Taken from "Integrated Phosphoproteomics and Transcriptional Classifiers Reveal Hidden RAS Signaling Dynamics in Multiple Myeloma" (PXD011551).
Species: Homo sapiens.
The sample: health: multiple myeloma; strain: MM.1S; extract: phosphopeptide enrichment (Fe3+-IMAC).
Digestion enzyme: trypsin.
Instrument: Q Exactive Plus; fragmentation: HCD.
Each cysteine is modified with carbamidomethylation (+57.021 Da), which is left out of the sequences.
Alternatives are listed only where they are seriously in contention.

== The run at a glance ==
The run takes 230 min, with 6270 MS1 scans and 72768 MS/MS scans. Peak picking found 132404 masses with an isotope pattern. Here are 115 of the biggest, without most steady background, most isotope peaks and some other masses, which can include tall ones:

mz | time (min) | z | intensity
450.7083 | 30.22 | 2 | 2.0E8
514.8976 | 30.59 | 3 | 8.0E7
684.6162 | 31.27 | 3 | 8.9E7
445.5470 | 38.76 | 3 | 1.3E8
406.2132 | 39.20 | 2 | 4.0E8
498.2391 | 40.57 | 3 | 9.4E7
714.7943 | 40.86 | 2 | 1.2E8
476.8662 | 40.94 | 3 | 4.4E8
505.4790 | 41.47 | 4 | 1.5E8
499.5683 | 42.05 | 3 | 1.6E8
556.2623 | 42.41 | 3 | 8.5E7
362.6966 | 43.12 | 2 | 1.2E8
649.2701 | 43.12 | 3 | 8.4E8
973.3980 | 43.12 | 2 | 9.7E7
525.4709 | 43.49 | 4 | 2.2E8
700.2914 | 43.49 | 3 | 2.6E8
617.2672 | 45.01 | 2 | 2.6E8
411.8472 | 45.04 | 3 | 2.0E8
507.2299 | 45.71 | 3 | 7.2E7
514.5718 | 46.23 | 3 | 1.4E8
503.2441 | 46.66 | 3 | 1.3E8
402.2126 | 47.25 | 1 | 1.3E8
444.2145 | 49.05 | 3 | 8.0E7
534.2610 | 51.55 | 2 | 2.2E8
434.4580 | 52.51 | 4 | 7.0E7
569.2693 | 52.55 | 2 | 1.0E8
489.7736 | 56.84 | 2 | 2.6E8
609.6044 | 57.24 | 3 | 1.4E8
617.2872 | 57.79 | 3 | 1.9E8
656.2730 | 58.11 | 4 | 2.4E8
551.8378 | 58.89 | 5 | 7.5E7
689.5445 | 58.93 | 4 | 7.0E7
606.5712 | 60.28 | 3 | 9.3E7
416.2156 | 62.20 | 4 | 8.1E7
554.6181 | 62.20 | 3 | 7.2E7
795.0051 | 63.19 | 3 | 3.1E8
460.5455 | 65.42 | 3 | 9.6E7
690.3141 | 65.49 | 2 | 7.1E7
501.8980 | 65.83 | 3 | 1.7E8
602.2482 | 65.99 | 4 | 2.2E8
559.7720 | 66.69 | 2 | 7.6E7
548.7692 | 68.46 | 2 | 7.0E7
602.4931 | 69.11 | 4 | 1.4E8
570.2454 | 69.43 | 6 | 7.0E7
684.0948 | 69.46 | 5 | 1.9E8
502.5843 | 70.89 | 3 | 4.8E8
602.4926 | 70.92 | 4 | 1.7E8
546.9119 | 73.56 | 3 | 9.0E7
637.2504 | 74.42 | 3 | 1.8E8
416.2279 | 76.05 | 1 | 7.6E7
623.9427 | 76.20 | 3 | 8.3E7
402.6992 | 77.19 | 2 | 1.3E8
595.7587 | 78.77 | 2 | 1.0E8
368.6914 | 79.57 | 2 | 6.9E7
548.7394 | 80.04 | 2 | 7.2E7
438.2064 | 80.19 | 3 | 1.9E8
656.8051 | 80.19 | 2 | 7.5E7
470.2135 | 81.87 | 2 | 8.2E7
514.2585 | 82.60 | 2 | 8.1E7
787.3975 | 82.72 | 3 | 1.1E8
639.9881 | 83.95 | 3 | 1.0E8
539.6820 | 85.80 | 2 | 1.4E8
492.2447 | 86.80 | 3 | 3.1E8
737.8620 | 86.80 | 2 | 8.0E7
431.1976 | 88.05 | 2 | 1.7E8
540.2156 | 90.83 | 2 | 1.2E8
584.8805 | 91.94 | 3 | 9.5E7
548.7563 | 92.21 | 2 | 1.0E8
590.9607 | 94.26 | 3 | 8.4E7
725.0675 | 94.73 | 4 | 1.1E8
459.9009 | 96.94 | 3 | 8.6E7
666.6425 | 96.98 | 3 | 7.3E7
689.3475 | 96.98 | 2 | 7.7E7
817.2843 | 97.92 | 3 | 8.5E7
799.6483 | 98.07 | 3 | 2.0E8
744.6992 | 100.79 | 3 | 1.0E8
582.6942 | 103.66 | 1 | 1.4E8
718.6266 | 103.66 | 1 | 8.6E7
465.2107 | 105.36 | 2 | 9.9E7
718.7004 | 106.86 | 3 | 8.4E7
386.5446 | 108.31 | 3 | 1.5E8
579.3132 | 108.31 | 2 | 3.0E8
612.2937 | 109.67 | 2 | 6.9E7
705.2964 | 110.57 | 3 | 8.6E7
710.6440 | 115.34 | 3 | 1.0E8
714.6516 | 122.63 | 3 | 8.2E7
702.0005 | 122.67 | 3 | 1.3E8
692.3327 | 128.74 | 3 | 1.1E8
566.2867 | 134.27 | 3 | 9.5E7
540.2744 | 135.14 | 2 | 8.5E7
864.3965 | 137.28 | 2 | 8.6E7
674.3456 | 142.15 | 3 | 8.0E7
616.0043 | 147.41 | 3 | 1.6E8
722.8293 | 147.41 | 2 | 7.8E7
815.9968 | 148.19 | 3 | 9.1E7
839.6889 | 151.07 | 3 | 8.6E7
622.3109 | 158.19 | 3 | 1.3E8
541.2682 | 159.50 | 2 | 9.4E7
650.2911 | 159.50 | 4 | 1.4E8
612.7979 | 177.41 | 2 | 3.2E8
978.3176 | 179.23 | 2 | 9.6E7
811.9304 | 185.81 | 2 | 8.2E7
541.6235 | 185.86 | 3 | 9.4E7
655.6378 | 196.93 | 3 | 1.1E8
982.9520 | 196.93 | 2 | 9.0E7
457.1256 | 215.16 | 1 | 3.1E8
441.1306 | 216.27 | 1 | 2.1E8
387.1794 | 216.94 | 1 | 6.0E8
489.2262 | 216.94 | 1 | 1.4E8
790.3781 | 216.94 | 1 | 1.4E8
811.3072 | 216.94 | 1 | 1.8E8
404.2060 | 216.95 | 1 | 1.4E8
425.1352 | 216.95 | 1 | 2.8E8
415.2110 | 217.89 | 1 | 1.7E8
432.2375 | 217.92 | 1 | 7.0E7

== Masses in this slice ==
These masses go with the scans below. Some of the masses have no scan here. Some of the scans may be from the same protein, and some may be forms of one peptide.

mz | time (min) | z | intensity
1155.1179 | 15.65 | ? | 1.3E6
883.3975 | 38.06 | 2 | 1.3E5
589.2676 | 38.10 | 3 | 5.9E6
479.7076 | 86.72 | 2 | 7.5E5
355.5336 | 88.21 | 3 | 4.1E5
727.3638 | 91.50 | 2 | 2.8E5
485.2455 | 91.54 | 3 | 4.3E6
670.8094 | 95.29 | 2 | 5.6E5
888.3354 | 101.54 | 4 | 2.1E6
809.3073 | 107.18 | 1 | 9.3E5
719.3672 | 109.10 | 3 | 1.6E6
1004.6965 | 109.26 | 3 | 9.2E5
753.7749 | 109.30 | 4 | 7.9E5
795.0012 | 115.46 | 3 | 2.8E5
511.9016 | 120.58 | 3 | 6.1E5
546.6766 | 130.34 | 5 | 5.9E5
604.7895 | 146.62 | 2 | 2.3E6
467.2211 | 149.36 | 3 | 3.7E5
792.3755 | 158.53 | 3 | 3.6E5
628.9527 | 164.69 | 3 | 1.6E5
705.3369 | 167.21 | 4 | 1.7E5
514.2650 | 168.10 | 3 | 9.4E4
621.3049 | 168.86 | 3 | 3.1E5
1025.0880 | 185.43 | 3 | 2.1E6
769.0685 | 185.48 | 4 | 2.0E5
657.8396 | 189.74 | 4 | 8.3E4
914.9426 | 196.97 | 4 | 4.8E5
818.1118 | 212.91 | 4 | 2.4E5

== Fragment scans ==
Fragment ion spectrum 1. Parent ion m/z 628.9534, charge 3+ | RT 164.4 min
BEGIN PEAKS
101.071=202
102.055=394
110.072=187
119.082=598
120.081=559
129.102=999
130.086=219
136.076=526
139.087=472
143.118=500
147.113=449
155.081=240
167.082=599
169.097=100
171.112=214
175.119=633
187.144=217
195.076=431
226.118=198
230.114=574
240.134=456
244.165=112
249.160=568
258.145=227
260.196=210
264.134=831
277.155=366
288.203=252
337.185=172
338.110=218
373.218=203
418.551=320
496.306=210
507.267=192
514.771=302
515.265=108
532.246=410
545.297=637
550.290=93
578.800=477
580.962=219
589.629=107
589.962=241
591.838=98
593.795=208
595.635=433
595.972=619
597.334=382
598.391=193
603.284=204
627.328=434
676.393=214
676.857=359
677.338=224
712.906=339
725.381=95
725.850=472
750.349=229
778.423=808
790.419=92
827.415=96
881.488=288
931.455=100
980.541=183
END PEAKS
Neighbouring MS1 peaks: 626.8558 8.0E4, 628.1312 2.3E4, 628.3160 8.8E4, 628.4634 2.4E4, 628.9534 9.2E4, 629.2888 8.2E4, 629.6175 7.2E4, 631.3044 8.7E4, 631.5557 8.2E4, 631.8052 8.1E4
Fragment annotation: {"129.102": "y1-18", "130.086": "y1-17", "143.118": "a2", "147.113": "y1", "171.112": "b2", "240.134": "b3-98", "260.196": "y2", "337.185": "b4-98", "338.110": "b3", "496.306": "y10-98^2", "545.297": "y10^2", "598.391": "y6", "676.857": "y13-98^2", "725.381": "y14-98^2", "725.850": "y13^2"}
Candidate peptides:
#1 AVS[Phospho]PPPS[Phospho]PRAS[Phospho]PVAALK - probable
Source protein: Trinucleotide repeat-containing gene 18 protein (TNRC18, O15417)

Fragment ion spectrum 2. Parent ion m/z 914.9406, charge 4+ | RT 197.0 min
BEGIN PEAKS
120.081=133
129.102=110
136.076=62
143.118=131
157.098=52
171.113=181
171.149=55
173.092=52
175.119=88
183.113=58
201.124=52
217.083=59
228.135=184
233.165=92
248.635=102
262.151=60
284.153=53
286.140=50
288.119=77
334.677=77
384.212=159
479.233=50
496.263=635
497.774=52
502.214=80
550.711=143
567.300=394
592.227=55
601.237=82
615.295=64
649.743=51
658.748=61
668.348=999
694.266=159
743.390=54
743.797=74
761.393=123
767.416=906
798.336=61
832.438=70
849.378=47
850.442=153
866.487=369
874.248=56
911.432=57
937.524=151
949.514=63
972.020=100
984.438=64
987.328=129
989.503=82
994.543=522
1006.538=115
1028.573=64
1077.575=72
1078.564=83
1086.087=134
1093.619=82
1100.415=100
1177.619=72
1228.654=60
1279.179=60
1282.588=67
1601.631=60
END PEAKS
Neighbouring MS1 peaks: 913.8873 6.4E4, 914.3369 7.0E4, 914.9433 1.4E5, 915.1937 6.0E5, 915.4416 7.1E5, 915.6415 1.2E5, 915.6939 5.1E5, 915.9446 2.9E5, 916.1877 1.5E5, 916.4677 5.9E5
Fragment annotation: {"129.102": "int(VG-28)", "143.118": "a2", "157.098": "int(VG)", "171.113": "b2", "173.092": "int(TA)", "175.119": "y1", "183.113": "int(VT-18)", "201.124": "int(VT)", "217.083": "int(TD)", "228.135": "int(AVG)", "248.635": "y4^2", "262.151": "y2", "284.153": "y5^2", "286.140": "int(DAV)", "288.119": "int(TDA)", "334.677": "y6^2", "384.212": "y7^2", "479.233": "y4-17", "496.263": "y4", "497.774": "y10^2", "567.300": "y5", "668.348": "y6", "767.416": "y7", "866.487": "y8", "874.248": "b7", "937.524": "y9", "972.020": "y19^2", "984.438": "b17^2", "987.328": "b8", "994.543": "y10", "1028.573": "y20^2", "1077.575": "y21-17^2", "1086.087": "y21^2", "1093.619": "y11", "1100.415": "b9", "1228.654": "y24^2", "1279.179": "y25^2", "1282.588": "b23^2", "1601.631": "b14"}
Candidate peptides:
#1 VASCS[Phospho]CELLTDAVDLPRPPETTAVGAVVTAPHSR - possible
#2 VAS[Phospho]CSCELLTDAVDLPRPPETTAVGAVVTAPHSR - possible
The site of the modification is ambiguous.
Source protein: SH2B adapter protein 2 (SH2B2, O14492)

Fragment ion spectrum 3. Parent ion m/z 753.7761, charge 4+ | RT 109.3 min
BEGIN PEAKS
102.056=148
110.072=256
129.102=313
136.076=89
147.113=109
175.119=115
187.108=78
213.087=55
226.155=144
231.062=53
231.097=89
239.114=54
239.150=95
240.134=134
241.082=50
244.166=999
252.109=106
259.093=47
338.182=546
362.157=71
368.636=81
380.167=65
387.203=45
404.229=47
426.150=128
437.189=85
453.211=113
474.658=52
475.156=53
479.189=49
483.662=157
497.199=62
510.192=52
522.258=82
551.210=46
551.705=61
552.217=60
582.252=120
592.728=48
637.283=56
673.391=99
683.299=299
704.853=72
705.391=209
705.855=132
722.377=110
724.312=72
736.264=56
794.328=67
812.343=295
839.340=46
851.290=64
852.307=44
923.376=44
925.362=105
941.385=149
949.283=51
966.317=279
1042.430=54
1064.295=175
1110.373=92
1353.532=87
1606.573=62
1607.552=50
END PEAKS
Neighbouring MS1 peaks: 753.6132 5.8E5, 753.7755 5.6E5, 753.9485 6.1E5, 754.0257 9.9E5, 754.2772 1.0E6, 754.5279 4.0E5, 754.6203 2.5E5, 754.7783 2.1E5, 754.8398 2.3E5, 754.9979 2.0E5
Fragment annotation: {"102.056": "Imm-E", "110.072": "Imm-H", "129.102": "y1-18", "136.076": "Imm-Y", "147.113": "y1", "213.087": "int(DP)", "226.155": "y2-18", "231.062": "int(DD)", "231.097": "int(ET)", "239.114": "int(TH)", "241.082": "int(EE-18)", "244.166": "y2", "252.109": "b2", "259.093": "int(EE)", "362.157": "b3-18", "368.636": "b7-98^2", "380.167": "b3", "426.150": "b8-98^2", "437.189": "b4", "483.662": "b9-98^2", "497.199": "y9-17^2", "522.258": "y4", "552.217": "b5", "637.283": "y5", "724.312": "y6", "736.264": "b7-98", "839.340": "y7", "851.290": "b8-98", "925.362": "y16^2", "966.317": "b9-98", "1064.295": "b9", "1353.532": "y12"}
Candidate peptides:
#1 HNQGDS[Phospho]DDDVEETHPMDGNDSDYDPK - confident
Source protein: REST corepressor 3 (RCOR3, Q9P2K3)

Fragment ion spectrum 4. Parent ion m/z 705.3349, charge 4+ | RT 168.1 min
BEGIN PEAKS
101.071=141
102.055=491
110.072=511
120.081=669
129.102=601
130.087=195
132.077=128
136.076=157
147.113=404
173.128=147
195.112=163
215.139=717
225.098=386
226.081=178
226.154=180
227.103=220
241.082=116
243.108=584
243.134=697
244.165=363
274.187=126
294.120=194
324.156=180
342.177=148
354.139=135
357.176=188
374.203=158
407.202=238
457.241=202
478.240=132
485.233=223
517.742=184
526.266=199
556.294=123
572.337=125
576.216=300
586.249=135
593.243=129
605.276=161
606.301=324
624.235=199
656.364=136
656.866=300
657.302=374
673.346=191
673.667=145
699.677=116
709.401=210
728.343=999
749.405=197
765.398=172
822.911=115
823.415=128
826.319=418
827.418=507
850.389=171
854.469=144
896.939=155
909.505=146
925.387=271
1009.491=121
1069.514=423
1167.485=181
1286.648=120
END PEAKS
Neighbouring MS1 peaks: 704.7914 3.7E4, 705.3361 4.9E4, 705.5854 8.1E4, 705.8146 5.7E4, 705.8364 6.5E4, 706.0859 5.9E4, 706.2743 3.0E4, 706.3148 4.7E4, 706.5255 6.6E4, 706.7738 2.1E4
Fragment annotation: {"101.071": "Imm-Q", "102.055": "Imm-E", "110.072": "Imm-H", "120.081": "Imm-F", "129.102": "y1-18", "130.087": "y1-17", "147.113": "y1", "225.098": "b2", "226.154": "y2-18", "244.165": "y2", "294.120": "b3-98", "324.156": "int(PPE)", "407.202": "b4-98", "478.240": "b5-98", "572.337": "y5", "576.216": "b5", "586.249": "int(PPEFD)", "606.301": "b6-98", "709.401": "y6", "765.398": "y14^2", "822.911": "y15^2", "823.415": "y15^2 isotope", "909.505": "y8", "1009.491": "y18^2"}
Candidate peptides:
#1 SHS[Phospho]LAQPPEFDSGVETFSIHAEKPK - probable
Source protein: Tight junction protein 1 (TJP1, Q07157)

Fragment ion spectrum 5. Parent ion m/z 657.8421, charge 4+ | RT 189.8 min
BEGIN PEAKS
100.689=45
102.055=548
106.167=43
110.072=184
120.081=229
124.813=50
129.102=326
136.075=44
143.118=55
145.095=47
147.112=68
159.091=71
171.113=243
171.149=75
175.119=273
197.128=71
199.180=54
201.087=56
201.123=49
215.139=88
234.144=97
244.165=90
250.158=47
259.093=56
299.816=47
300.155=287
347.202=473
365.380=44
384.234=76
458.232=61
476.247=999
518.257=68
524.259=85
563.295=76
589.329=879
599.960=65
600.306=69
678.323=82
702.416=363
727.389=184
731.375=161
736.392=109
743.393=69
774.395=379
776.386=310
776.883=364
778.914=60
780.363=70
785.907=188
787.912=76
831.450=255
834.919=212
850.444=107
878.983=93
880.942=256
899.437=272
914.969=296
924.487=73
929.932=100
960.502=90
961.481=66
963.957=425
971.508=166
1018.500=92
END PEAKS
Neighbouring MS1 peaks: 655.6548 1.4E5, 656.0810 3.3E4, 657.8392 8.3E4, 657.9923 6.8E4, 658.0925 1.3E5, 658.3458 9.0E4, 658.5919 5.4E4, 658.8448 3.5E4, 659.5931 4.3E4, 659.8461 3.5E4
Fragment annotation: {"102.055": "Imm-E", "110.072": "Imm-H", "120.081": "Imm-F", "175.119": "y1", "201.123": "int(VT)", "259.093": "int(EE)", "347.202": "y3", "384.234": "b3", "458.232": "y4-18", "476.247": "y4", "589.329": "y5", "599.960": "b15^3", "702.416": "y6", "736.392": "b13-98^2", "774.395": "b7-98", "776.386": "b13-18^2", "776.883": "b13-17^2", "831.450": "y7", "834.919": "b14^2", "850.444": "b15-98^2", "878.983": "y15^2", "899.437": "b15^2", "914.969": "b16-98^2", "960.502": "y8", "963.957": "b16^2", "971.508": "b17-98^2"}
Candidate peptides:
#1 VQRPHSS[Phospho]PPRFVTVEELLETAR - likely
#2 VQRPHS[Phospho]SPPRFVTVEELLETAR - unlikely
The site of the modification is ambiguous.
Source protein: T-complex protein 11-like protein 1 (TCP11L1, Q9NUJ3)

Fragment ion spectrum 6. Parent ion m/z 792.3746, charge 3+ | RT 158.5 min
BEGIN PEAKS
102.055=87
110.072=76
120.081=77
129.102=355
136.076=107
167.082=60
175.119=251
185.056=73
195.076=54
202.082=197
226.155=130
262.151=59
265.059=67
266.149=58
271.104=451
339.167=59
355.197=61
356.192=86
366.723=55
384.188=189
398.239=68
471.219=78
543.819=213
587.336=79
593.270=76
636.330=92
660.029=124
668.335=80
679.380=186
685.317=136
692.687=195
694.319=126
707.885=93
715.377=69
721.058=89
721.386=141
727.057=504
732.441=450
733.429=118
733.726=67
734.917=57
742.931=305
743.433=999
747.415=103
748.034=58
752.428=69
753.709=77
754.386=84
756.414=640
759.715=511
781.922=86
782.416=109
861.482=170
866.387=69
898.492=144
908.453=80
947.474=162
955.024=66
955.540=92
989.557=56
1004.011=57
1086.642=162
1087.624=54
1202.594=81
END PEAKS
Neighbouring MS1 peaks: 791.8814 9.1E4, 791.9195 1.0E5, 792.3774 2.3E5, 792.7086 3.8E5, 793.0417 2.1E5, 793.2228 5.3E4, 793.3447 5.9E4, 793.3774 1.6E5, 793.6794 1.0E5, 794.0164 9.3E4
Fragment annotation: {"102.055": "Imm-E", "120.081": "Imm-F", "175.119": "y1", "185.056": "b2-17", "202.082": "b2", "226.155": "int(PK)", "262.151": "y2", "265.059": "int(S[Phospho]P)", "271.104": "b3-98", "339.167": "int(PGPS)", "355.197": "int(PKE)", "366.723": "y6^2", "384.188": "b4-98", "471.219": "b5-98", "543.819": "y9^2", "587.336": "y10^2", "679.380": "y12^2", "707.885": "y13^2", "732.441": "y6", "747.415": "y14-18^2", "756.414": "y14^2", "759.715": "precursor-98^3", "861.482": "y7", "898.492": "y17-98^2", "947.474": "y17^2", "955.024": "y18-98^2", "1004.011": "y18^2"}
Candidate peptides:
#1 SNS[Phospho]ISKS[Phospho]PGPSSPKEPLLFSR - probable
Source protein: LIM domain kinase 2 (LIMK2, P53671)

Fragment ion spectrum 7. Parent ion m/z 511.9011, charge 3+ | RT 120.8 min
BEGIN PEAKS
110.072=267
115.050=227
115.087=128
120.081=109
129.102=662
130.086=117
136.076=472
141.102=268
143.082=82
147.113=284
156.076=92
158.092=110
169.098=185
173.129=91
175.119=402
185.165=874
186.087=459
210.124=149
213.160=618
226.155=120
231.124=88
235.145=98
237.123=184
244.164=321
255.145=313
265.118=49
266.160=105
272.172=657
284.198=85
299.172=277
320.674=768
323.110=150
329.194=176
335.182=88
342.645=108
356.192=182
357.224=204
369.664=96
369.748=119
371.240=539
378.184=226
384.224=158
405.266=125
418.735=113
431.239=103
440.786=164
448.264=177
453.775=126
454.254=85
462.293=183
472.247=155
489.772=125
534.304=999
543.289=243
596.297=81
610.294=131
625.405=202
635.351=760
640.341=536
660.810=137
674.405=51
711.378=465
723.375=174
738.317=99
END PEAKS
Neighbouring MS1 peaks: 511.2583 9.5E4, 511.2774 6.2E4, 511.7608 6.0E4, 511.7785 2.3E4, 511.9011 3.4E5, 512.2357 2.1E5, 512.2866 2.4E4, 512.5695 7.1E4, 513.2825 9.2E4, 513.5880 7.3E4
Fragment annotation: {"110.072": "Imm-H", "136.076": "Imm-Y", "158.092": "y1-17", "175.119": "y1", "255.145": "y2-17", "266.160": "b2", "272.172": "y2", "335.182": "b3-98", "371.240": "y3", "448.264": "b4-98", "534.304": "y4", "635.351": "y5"}
Candidate peptides:
#1 KHS[Phospho]LS[Phospho]SVTYVPR - possible
#2 KHS[Phospho]LSS[Phospho]VTYVPR - possible
#3 KHSLS[Phospho]S[Phospho]VTYVPR - unlikely
The site of the modification is ambiguous.
Source protein: Cysteinyl leukotriene receptor 1 (CYSLTR1, Q9Y271)

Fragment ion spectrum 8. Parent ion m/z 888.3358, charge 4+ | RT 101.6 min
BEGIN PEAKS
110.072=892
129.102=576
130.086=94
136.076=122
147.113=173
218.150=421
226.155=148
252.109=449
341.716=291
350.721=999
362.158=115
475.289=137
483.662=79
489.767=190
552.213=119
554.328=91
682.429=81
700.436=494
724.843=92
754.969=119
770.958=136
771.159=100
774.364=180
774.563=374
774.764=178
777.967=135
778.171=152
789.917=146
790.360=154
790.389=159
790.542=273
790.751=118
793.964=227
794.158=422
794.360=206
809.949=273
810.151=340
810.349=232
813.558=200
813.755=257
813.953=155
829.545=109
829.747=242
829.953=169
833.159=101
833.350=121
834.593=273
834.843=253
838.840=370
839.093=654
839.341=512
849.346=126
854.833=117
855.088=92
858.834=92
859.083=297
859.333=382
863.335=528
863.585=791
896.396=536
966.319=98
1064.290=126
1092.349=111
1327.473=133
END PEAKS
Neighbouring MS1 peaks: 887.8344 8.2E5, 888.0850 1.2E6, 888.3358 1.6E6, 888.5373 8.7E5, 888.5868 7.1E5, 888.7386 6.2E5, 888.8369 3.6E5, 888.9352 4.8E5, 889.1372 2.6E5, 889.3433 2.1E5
Fragment annotation: {"110.072": "Imm-H", "129.102": "y1-18", "130.086": "y1-17", "136.076": "Imm-Y", "147.113": "y1", "218.150": "y2", "252.109": "b2", "341.716": "y6-18^2", "350.721": "y6^2", "362.158": "b3-18", "475.289": "y4", "483.662": "b9-98^2", "489.767": "y8^2", "552.213": "b5", "554.328": "int(PKKEA)", "682.429": "y6-18", "700.436": "y6", "724.843": "y13-98^2", "863.335": "precursor-98^4", "863.585": "precursor-98^4 isotope", "896.396": "y16-98^2", "966.319": "b9-98", "1064.290": "b9"}
Candidate peptides:
#1 HNQGDS[Phospho]DDDVEETHPMDGNDS[Phospho]DYDPKKEAK picked at isotope +2 - probable
Source protein: REST corepressor 3 (RCOR3, Q9P2K3)

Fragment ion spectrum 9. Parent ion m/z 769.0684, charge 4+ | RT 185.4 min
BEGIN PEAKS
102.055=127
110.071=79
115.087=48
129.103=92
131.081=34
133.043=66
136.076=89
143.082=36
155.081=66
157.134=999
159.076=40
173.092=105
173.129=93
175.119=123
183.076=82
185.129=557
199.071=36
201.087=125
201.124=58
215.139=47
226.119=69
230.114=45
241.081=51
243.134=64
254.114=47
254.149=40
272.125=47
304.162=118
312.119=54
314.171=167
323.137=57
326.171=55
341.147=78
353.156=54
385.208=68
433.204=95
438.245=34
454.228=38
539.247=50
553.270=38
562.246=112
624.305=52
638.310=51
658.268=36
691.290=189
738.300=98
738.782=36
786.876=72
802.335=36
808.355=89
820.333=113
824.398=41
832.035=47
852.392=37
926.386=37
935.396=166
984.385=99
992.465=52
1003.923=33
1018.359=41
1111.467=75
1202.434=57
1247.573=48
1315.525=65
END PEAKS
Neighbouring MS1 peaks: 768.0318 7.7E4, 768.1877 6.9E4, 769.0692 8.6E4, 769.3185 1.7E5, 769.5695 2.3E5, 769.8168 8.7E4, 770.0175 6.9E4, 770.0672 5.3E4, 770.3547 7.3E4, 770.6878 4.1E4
Fragment annotation: {"102.055": "Imm-E", "110.071": "Imm-H", "115.087": "int(AA-28)", "131.081": "int(AS-28)", "133.043": "Imm-C(cam)", "143.082": "int(AA)", "157.134": "a2", "159.076": "int(AS)", "173.092": "int(EA-28)", "173.129": "int(SL-28)", "175.119": "y1", "183.076": "int(EA-18)", "185.129": "b2", "201.087": "int(EA)", "201.124": "int(SL)", "215.139": "int(LE-28)", "230.114": "int(AAS)", "243.134": "int(LE)", "254.114": "int(EAA-18)", "272.125": "int(EAA)", "304.162": "y2", "314.171": "b3", "353.156": "int(SQH)", "385.208": "b4", "433.204": "y3", "562.246": "y4", "691.290": "y5", "820.333": "y6", "984.385": "y16-98^2"}
Candidate peptides:
#1 ALEAASLSQHPPSLCIS[Phospho]DS[Phospho]EEEEEER - unlikely
#2 ALEAASLSQHPPS[Phospho]LCIS[Phospho]DSEEEEEER - unlikely
#3 ALEAASLSQHPPS[Phospho]LCISDS[Phospho]EEEEEER - unlikely
#4 ALEAAS[Phospho]LSQHPPSLCIS[Phospho]DSEEEEEER - unlikely
The site of the modification is ambiguous.
Source protein: Ribosomal RNA-processing protein 8 (RRP8, O43159), if the peptide is right

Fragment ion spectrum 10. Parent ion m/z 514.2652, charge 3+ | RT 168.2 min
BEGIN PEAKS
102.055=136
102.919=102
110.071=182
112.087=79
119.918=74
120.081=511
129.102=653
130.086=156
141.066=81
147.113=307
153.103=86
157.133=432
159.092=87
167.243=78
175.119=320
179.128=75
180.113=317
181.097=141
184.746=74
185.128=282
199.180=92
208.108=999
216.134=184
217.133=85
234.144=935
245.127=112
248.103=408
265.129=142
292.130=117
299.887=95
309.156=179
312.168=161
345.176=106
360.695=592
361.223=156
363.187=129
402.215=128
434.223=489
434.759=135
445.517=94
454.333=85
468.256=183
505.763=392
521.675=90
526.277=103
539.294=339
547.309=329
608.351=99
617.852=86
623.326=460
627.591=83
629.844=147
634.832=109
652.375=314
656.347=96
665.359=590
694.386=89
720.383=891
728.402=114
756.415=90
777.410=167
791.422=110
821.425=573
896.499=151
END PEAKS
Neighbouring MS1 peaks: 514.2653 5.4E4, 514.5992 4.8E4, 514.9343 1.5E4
Fragment annotation: {"102.055": "Imm-E", "112.087": "Imm-R-17", "120.081": "Imm-F", "129.102": "y1-18", "130.086": "y1-17", "147.113": "y1", "157.133": "a2", "185.128": "b2", "216.134": "y2-18", "234.144": "y2", "345.176": "y3-18", "363.187": "y3", "434.223": "y4", "547.309": "y5", "629.844": "y11-98^2", "652.375": "b6-98", "665.359": "y12-98^2", "694.386": "y6", "791.422": "y7", "896.499": "b8-98"}
Candidate peptides:
#1 LAERLS[Phospho]PFLAESK - confident
Source protein: Trinucleotide repeat-containing gene 18 protein (TNRC18, O15417)

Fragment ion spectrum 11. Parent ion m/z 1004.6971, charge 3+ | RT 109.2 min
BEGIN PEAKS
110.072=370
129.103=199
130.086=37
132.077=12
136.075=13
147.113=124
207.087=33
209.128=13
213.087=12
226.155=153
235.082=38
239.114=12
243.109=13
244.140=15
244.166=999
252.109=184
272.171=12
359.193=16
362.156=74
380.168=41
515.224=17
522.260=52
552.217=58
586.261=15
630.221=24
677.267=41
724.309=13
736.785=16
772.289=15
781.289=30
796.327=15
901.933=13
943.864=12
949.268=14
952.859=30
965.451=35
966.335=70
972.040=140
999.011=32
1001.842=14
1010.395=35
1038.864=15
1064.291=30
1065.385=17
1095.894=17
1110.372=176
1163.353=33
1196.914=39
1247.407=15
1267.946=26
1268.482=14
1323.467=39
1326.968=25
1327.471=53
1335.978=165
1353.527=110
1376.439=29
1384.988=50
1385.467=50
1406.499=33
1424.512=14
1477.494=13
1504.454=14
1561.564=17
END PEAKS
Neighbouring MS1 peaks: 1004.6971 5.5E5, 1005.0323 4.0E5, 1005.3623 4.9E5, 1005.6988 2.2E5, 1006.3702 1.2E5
The same neutral mass as scan 3, at another charge and at about the same time. The peaks in common include scan 3's b3, b5, b9, y1, y2, y4, y6 and y12.
Fragment annotation: {"110.072": "Imm-H", "129.103": "y1-18", "130.086": "y1-17", "136.075": "Imm-Y", "147.113": "y1", "213.087": "int(DP)", "226.155": "y2-18", "235.082": "b2-17", "239.114": "int(TH)", "243.109": "int(NQ)", "244.166": "y2", "252.109": "b2", "359.193": "y3", "362.156": "b3-18", "380.168": "b3", "522.260": "y4", "552.217": "b5", "630.221": "int(PMDGND)", "677.267": "y12^2", "724.309": "y6", "736.785": "y13-18^2", "781.289": "b14-98^2", "796.327": "y14^2", "949.268": "b8", "952.859": "b17-98^2", "972.040": "precursor-98^3", "1001.842": "b17^2", "1064.291": "b9", "1065.385": "b10-98", "1095.894": "b20-98^2", "1323.467": "b12-98", "1335.978": "b24-98^2", "1353.527": "y12", "1376.439": "b24-17^2", "1424.512": "b13-98"}
Candidate peptides:
#1 HNQGDS[Phospho]DDDVEETHPMDGNDSDYDPK - confident
Source protein: REST corepressor 3 (RCOR3, Q9P2K3)

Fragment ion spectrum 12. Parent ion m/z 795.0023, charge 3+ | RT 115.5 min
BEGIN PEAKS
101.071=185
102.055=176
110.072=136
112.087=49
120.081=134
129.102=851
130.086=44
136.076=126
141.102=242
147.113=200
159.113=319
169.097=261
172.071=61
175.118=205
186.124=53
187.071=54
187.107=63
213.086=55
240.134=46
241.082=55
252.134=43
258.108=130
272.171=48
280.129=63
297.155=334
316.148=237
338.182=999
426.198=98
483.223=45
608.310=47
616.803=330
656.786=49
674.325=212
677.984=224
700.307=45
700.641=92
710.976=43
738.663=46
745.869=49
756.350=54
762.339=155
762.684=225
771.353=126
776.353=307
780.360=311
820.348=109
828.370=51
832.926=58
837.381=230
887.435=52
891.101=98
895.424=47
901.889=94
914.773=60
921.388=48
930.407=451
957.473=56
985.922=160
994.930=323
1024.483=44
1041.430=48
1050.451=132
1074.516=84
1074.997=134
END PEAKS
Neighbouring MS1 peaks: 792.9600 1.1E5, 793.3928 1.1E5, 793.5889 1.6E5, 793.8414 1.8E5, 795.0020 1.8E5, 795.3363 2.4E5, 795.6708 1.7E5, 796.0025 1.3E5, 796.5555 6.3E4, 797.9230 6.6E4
Fragment annotation: {"101.071": "Imm-Q", "102.055": "Imm-E", "112.087": "Imm-R-17", "136.076": "Imm-Y", "169.097": "b2-98", "175.118": "y1", "187.071": "int(EG)", "213.086": "int(PD)", "258.108": "int(QE)", "297.155": "b3-98", "338.182": "y2", "426.198": "b4-98", "483.223": "b5-98", "616.803": "y11^2", "674.325": "y12^2", "762.339": "precursor-98^3", "771.353": "y14-18^2", "776.353": "y6", "780.360": "y14^2", "828.370": "y15-18^2", "837.381": "y15^2", "901.889": "y16^2", "930.407": "y17^2", "985.922": "y18-18^2", "994.930": "y18^2", "1050.451": "y19-17^2"}
Candidate peptides:
#1 S[Phospho]VQEGENPDDGVRGSPPEDYR - confident
Source protein: RNA-binding protein 34 (RBM34, P42696)

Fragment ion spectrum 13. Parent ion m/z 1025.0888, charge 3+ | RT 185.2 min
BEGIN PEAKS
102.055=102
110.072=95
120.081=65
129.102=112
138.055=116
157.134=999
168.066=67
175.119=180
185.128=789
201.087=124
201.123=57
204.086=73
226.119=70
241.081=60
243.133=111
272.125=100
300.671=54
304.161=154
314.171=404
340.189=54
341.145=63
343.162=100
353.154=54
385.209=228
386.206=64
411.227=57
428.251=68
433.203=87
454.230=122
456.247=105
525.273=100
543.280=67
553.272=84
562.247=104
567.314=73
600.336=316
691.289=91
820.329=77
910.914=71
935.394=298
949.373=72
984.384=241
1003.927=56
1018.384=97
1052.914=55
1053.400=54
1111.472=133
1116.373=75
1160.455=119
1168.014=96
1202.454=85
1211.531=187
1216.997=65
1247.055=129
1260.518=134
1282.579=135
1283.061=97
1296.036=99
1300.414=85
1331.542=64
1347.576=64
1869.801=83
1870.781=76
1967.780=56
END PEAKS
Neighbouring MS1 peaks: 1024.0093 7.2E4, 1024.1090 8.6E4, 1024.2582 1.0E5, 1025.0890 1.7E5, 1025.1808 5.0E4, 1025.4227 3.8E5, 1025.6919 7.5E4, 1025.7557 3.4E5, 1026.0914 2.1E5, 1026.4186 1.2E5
Fragment annotation: {"102.055": "Imm-E", "110.072": "Imm-H", "157.134": "a2", "175.119": "y1", "185.128": "b2", "201.087": "int(EA)", "201.123": "int(SL)", "243.133": "int(LE)", "272.125": "int(EAA)", "304.161": "y2", "314.171": "b3", "353.154": "int(SQH)", "385.209": "b4", "428.251": "a5", "433.203": "y3", "456.247": "b5", "543.280": "b6", "562.247": "y4", "691.289": "y5", "820.329": "y6", "949.373": "y7", "984.384": "y16-98^2", "1052.914": "y17-98^2", "1116.373": "y8", "1160.455": "y19-98^2", "1216.997": "y20-98^2", "1260.518": "y21-98^2", "1296.036": "y22-98^2", "1300.414": "y10-98", "1331.542": "y23-98^2"}
Candidate peptides:
#1 ALEAASLSQHPPSLCIS[Phospho]DS[Phospho]EEEEEER - probable
Source protein: Ribosomal RNA-processing protein 8 (RRP8, O43159)

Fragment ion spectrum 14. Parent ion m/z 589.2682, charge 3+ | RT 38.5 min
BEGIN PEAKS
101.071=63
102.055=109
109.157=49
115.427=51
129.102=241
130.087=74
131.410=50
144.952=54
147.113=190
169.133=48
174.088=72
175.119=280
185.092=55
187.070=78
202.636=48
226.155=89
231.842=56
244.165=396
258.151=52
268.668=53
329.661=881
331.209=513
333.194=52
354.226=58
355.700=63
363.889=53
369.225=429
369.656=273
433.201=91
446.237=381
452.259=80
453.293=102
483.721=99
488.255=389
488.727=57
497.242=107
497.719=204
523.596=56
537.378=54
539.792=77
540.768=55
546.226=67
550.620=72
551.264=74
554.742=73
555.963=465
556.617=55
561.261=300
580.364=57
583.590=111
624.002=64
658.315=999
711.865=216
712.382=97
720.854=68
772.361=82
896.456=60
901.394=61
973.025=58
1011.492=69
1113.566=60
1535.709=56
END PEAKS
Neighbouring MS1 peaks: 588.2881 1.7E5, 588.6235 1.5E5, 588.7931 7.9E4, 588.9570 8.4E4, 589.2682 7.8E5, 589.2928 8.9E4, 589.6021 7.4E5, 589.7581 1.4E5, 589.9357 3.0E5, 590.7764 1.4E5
Fragment annotation: {"101.071": "Imm-Q", "102.055": "Imm-E", "175.119": "y1", "187.070": "int(EG)", "329.661": "y6^2", "331.209": "y3", "354.226": "b3-98", "355.700": "b6-98^2", "433.201": "b7^2", "446.237": "y4", "453.293": "b4-98", "497.719": "b8^2", "546.226": "b9-17^2", "551.264": "b4", "554.742": "b9^2", "556.617": "precursor-98^3", "561.261": "y5", "583.590": "precursor-17^3", "658.315": "y6", "772.361": "y7", "896.456": "b8-98", "901.394": "y8"}
Candidate peptides:
#1 KRS[Phospho]VQEGENPDDGVR - confident
Source protein: RNA-binding protein 34 (RBM34, P42696)

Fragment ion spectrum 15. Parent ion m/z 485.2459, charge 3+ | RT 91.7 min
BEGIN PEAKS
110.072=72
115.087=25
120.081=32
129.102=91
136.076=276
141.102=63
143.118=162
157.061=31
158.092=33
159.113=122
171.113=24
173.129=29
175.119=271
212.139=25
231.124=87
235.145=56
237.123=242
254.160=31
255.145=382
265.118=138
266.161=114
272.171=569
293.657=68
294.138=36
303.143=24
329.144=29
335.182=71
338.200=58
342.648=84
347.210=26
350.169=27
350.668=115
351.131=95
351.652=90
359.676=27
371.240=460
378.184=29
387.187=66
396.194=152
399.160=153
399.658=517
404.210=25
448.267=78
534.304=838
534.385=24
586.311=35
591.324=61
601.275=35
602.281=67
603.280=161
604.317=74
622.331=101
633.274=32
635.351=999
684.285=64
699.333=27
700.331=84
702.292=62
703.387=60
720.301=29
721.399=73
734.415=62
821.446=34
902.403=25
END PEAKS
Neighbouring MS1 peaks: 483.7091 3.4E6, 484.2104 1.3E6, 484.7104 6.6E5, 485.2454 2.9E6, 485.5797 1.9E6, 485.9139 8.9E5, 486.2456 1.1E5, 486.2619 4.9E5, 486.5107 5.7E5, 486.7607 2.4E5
Fragment annotation: {"110.072": "Imm-H", "136.076": "Imm-Y", "158.092": "y1-17", "175.119": "y1", "237.123": "int(TY-28)", "254.160": "y2-18", "255.145": "y2-17", "265.118": "int(TY)", "266.161": "b2", "272.171": "y2", "335.182": "b3-98", "351.652": "b6-18^2", "371.240": "y3", "448.267": "b4-98", "534.304": "y4", "591.324": "b11-98^2", "622.331": "b6-98", "633.274": "b5", "635.351": "y5", "702.292": "b6-18", "720.301": "b6", "721.399": "b7-98", "734.415": "y6", "821.446": "y7"}
Candidate peptides:
#1 KHS[Phospho]LSSVTYVPR - probable
#2 KHSLS[Phospho]SVTYVPR - unlikely
The site of the modification is ambiguous.
Source protein: Cysteinyl leukotriene receptor 1 (CYSLTR1, Q9Y271)

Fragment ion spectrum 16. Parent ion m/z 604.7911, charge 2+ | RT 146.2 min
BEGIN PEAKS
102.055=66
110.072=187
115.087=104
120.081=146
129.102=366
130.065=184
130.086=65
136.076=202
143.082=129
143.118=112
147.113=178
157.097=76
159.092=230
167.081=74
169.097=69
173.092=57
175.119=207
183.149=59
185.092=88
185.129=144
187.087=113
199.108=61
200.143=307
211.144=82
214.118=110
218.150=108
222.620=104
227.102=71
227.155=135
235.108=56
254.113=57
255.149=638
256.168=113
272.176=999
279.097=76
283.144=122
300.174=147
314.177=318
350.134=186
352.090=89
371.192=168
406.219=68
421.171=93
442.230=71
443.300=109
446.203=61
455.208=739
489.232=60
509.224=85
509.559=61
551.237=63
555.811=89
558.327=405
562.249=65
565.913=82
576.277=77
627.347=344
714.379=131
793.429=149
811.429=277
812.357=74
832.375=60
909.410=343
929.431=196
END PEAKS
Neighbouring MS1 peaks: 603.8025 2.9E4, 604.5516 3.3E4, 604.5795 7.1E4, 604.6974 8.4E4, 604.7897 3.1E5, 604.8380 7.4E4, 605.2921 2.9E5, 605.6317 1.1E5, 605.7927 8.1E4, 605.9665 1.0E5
Fragment annotation: {"129.102": "y1-18", "130.086": "y1-17", "147.113": "y1", "157.097": "int(GV)", "159.092": "Imm-W", "167.081": "int(PS-18)", "183.149": "int(LP-28)", "185.092": "int(PS)", "211.144": "int(LP)", "218.150": "y2", "272.176": "a2", "300.174": "b2", "314.177": "y7-98^2", "352.090": "int(PSS[Phospho])", "406.219": "y9-98^2", "446.203": "y9-18^2", "455.208": "y9^2", "558.327": "y6", "627.347": "y7-98", "714.379": "y8-98", "811.429": "y9-98", "812.357": "y8", "909.410": "y9"}
Candidate peptides:
#1 WLPSS[Phospho]PSGVAK - probable
Source protein: MAX gene-associated protein (MGA, Q8IWI9)

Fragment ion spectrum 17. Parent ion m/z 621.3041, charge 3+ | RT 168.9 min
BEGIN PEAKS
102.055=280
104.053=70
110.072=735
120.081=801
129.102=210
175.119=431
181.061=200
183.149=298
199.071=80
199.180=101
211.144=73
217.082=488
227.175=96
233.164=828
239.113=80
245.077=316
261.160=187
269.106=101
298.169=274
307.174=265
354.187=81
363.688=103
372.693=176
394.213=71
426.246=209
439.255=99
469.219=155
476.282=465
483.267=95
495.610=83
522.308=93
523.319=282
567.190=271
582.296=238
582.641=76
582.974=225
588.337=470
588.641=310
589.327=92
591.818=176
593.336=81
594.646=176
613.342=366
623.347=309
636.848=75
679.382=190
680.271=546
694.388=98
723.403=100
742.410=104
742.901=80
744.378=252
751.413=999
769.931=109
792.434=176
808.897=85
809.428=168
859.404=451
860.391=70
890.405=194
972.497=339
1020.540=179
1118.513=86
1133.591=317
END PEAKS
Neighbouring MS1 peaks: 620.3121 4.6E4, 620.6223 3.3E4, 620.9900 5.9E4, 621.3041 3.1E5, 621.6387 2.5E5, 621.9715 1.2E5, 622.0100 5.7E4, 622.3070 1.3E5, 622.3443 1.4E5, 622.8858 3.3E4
Fragment annotation: {"104.053": "Imm-M", "110.072": "Imm-H", "175.119": "y1", "183.149": "int(LP-28)", "199.180": "int(LL-28)", "211.144": "int(LP)", "227.175": "int(LL)", "239.113": "int(HT)", "269.106": "int(MH)", "298.169": "y5-18^2", "307.174": "y5^2", "354.187": "b3-98", "363.688": "y6-18^2", "372.693": "y6^2", "439.255": "int(DLPL)", "469.219": "b4-98", "476.282": "y4", "567.190": "b4", "582.296": "b5-98", "588.641": "precursor-98^3", "591.818": "y10^2", "613.342": "y5", "680.271": "b5", "744.378": "y6", "792.434": "b7-98", "859.404": "y7", "890.405": "b7", "972.497": "y8", "1020.540": "b9-98", "1118.513": "b9"}
Candidate peptides:
#1 RNT[Phospho]DLPLLDMHTVTR - confident
Source protein: GRIP and coiled-coil domain-containing protein 2 (GCC2, Q8IWJ2)

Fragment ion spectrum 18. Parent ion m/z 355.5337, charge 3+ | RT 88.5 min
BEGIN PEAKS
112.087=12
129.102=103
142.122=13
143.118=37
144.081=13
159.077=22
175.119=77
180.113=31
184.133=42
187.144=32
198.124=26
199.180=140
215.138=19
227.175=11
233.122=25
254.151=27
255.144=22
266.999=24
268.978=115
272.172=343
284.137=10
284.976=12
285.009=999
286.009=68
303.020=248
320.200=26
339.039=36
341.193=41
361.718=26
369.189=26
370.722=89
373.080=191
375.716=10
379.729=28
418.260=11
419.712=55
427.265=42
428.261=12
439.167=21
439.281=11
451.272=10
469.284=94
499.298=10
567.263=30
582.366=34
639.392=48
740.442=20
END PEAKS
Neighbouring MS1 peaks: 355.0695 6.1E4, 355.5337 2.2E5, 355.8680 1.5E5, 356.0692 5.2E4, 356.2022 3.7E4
Fragment annotation: {"112.087": "Imm-R-17", "175.119": "y1", "199.180": "a2", "227.175": "b2", "255.144": "y2-17", "272.172": "y2", "284.137": "y4^2", "320.200": "y6-98^2", "341.193": "y3-98", "369.189": "y6^2", "370.722": "y7-98^2", "419.712": "y7^2", "427.265": "y8-98^2", "439.167": "y3", "469.284": "y4-98", "567.263": "y4", "582.366": "y5-98", "639.392": "y6-98", "740.442": "y7-98"}
Candidate peptides:
#1 LLTGIKS[Phospho]PR - confident
Source protein: MAX gene-associated protein (MGA, Q8IWI9)

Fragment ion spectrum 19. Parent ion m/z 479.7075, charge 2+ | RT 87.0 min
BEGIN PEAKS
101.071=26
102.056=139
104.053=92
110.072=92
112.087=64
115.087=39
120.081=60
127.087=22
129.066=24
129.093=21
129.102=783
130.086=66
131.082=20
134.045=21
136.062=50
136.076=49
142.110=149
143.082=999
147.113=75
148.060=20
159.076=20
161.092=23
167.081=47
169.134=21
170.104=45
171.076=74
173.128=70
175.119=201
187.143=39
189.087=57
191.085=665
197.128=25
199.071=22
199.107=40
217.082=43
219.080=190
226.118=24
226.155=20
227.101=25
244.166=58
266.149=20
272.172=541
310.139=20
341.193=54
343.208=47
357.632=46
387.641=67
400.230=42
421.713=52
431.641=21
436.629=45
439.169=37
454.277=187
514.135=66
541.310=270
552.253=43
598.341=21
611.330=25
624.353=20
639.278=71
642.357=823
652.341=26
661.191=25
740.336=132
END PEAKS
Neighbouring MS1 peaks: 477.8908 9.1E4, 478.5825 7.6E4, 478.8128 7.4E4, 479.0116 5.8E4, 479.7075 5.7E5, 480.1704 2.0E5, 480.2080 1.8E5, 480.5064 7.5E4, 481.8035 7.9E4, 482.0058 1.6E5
Fragment annotation: {"104.053": "Imm-M", "112.087": "Imm-R-17", "161.092": "int(TS-28)", "171.076": "int(TS-18)", "175.119": "y1", "189.087": "int(TS)", "191.085": "a2", "219.080": "b2", "272.172": "y2", "341.193": "y3-98", "439.169": "y3", "454.277": "y4-98", "541.310": "y5-98", "552.253": "y4", "642.357": "y6-98", "740.336": "y6"}
Candidate peptides:
#1 SMTSLS[Phospho]PR - confident
Source protein: Protein KIBRA (WWC1, Q8IX03)

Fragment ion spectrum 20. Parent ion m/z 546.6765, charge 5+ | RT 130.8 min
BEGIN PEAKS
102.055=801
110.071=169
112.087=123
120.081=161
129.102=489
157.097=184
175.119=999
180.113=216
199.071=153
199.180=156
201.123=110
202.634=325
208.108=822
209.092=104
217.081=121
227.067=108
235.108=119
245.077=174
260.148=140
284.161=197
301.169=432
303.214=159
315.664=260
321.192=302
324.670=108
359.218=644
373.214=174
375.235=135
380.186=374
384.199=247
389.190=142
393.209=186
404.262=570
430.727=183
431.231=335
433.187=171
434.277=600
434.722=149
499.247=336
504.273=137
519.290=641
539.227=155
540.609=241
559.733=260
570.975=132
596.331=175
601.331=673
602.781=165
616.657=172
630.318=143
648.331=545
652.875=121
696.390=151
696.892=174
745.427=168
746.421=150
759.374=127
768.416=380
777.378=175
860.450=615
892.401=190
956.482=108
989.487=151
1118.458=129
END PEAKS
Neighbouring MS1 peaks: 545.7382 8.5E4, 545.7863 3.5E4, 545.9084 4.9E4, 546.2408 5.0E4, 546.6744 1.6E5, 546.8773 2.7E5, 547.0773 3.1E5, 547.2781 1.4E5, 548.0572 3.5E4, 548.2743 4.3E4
Fragment annotation: no assignments
Candidate peptides: not identified

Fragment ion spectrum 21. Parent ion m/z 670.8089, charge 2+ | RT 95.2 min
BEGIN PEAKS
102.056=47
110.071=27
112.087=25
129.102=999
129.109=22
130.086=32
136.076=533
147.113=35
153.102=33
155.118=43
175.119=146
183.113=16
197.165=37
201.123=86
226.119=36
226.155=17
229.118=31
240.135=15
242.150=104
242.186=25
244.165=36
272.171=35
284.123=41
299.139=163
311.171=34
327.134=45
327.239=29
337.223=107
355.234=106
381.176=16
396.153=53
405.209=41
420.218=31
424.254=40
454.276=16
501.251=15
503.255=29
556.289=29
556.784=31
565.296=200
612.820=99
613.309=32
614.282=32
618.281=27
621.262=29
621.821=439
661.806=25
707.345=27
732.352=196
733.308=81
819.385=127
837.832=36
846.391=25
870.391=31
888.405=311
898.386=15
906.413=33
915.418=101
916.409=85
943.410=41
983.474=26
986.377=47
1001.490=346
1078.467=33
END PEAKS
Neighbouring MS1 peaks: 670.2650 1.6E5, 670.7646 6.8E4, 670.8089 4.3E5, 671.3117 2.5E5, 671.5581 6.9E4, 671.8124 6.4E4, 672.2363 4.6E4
Fragment annotation: {"102.056": "Imm-E", "112.087": "Imm-R-17", "175.119": "y1", "242.150": "b2", "242.186": "int(KI)", "327.239": "a3", "337.223": "b3-18", "355.234": "b3", "405.209": "y3", "424.254": "b4-98", "501.251": "y9-98^2", "565.296": "y10-98^2", "614.282": "y10^2", "621.821": "precursor-98^2", "661.806": "precursor-18^2", "732.352": "y6", "819.385": "y7", "888.405": "y8-98", "986.377": "y8", "1001.490": "y9-98"}
Candidate peptides:
#1 [Acetyl]-AKIS[Phospho]SPTETER - confident
Source protein: Protein S100-A11 (S100A11, P31949)

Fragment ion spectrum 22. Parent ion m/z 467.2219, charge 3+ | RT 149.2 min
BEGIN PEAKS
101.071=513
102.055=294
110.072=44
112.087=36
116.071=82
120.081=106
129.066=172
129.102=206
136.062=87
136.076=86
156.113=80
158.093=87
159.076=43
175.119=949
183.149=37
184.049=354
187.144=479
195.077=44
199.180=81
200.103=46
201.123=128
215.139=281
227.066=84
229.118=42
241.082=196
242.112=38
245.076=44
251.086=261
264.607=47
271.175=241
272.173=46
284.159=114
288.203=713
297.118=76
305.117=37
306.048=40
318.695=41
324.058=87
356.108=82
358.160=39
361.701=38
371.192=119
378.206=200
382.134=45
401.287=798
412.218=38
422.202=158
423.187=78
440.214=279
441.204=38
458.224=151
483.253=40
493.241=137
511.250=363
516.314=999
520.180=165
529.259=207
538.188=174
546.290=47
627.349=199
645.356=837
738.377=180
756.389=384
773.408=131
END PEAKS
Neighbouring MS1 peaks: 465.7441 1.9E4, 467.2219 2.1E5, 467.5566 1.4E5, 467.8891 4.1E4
Fragment annotation: {"101.071": "Imm-Q", "102.055": "Imm-E", "112.087": "Imm-R-17", "158.093": "y1-17", "159.076": "int(SA)", "175.119": "y1", "187.144": "a2", "200.103": "int(AQ)", "201.123": "int(DI-28)", "215.139": "b2", "227.066": "int(ED-18)", "229.118": "int(DI)", "245.076": "int(ED)", "271.175": "y2-17", "284.159": "b3-98", "288.203": "y2", "358.160": "int(EDI)", "371.192": "b4-98", "378.206": "y6-18^2", "382.134": "b3", "401.287": "y3", "458.224": "b5-98", "516.314": "y4", "529.259": "b6-98", "538.188": "b5-18", "627.349": "y5-18", "645.356": "y5", "756.389": "y6-17", "773.408": "y6"}
Candidate peptides:
#1 TLS[Phospho]SSAQEDIIR - likely
#2 TLSS[Phospho]SAQEDIIR - unlikely
The site of the modification is ambiguous.
Source protein: SH2 domain-containing protein 4A (SH2D4A, Q9H788)

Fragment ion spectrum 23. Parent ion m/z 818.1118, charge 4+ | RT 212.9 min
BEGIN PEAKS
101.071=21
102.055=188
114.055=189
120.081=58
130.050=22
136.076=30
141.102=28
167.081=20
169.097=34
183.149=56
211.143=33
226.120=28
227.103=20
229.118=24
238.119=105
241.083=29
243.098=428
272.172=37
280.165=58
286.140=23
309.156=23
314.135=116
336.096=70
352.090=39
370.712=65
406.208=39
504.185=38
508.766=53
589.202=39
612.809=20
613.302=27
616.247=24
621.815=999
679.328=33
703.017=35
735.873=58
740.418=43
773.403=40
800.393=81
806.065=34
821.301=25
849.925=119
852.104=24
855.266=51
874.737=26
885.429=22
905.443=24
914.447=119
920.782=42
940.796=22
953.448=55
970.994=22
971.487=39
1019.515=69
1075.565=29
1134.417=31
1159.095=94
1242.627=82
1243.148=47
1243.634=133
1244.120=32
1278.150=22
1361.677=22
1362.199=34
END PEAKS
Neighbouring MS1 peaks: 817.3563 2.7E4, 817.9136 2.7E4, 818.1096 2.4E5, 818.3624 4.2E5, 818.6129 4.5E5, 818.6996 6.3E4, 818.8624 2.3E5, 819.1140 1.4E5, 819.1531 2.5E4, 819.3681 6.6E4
Fragment annotation: no assignments
Candidate peptides: not identified

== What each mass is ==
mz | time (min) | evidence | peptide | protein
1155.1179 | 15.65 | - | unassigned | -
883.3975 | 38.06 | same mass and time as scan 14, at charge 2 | KRS[Phospho]VQEGENPDDGVR | RBM34
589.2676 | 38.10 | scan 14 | KRS[Phospho]VQEGENPDDGVR | RBM34
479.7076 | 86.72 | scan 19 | SMTSLS[Phospho]PR | WWC1
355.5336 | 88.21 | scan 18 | LLTGIKS[Phospho]PR | MGA
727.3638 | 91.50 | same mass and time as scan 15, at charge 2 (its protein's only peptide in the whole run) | KHS[Phospho]LSSVTYVPR (site uncertain) | CYSLTR1 (rests on one peptide)
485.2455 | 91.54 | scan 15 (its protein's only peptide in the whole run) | KHS[Phospho]LSSVTYVPR (site uncertain) | CYSLTR1 (rests on one peptide)
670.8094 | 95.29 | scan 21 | [Acetyl]-AKIS[Phospho]SPTETER | S100A11
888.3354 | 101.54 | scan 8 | HNQGDS[Phospho]DDDVEETHPMDGNDS[Phospho]DYDPKKEAK picked at isotope +2 | RCOR3
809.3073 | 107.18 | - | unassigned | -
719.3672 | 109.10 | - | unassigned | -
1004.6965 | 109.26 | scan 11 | HNQGDS[Phospho]DDDVEETHPMDGNDSDYDPK | RCOR3
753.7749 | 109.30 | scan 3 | HNQGDS[Phospho]DDDVEETHPMDGNDSDYDPK | RCOR3
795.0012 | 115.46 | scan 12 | S[Phospho]VQEGENPDDGVRGSPPEDYR | RBM34
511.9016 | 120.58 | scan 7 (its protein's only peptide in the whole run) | KHS[Phospho]LS[Phospho]SVTYVPR (site uncertain) | CYSLTR1 (rests on one peptide)
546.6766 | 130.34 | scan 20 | unassigned | -
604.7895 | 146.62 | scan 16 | WLPSS[Phospho]PSGVAK | MGA
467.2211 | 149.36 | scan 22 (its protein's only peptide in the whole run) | TLS[Phospho]SSAQEDIIR (site uncertain) | SH2D4A (rests on one peptide)
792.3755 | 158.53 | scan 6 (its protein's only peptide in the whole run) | SNS[Phospho]ISKS[Phospho]PGPSSPKEPLLFSR | LIMK2 (rests on one peptide)
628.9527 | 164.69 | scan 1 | AVS[Phospho]PPPS[Phospho]PRAS[Phospho]PVAALK | TNRC18
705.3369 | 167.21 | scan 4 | SHS[Phospho]LAQPPEFDSGVETFSIHAEKPK | TJP1
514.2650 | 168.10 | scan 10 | LAERLS[Phospho]PFLAESK | TNRC18
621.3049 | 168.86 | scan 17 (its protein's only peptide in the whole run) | RNT[Phospho]DLPLLDMHTVTR | GCC2 (rests on one peptide)
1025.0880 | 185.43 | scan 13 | ALEAASLSQHPPSLCIS[Phospho]DS[Phospho]EEEEEER | RRP8
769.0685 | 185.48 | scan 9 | ALEAASLSQHPPSLCIS[Phospho]DS[Phospho]EEEEEER (only a guess) | RRP8, if the peptide is right
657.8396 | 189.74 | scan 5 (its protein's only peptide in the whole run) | VQRPHSS[Phospho]PPRFVTVEELLETAR (site uncertain) | TCP11L1 (rests on one peptide)
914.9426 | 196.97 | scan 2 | VASCS[Phospho]CELLTDAVDLPRPPETTAVGAVVTAPHSR (site uncertain) | SH2B2
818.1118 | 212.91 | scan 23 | unassigned | -

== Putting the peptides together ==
- Scans 1 and 10: 2 peptides of Trinucleotide repeat-containing gene 18 protein (TNRC18, O15417). These scans cover residues 258-270 and 989-1005 of its 2968 residues.
- Scans 3, 8 and 11: 2 peptides of REST corepressor 3 (RCOR3, Q9P2K3). These scans cover residues 151-180 of its 495 residues.
- Scans 12 and 14: 2 peptides of RNA-binding protein 34 (RBM34, P42696). These scans cover residues 12-34 of its 430 residues.
- Scans 16 and 18: 2 peptides of MAX gene-associated protein (MGA, Q8IWI9). These scans cover residues 445-455 and 1202-1210 of its 3065 residues.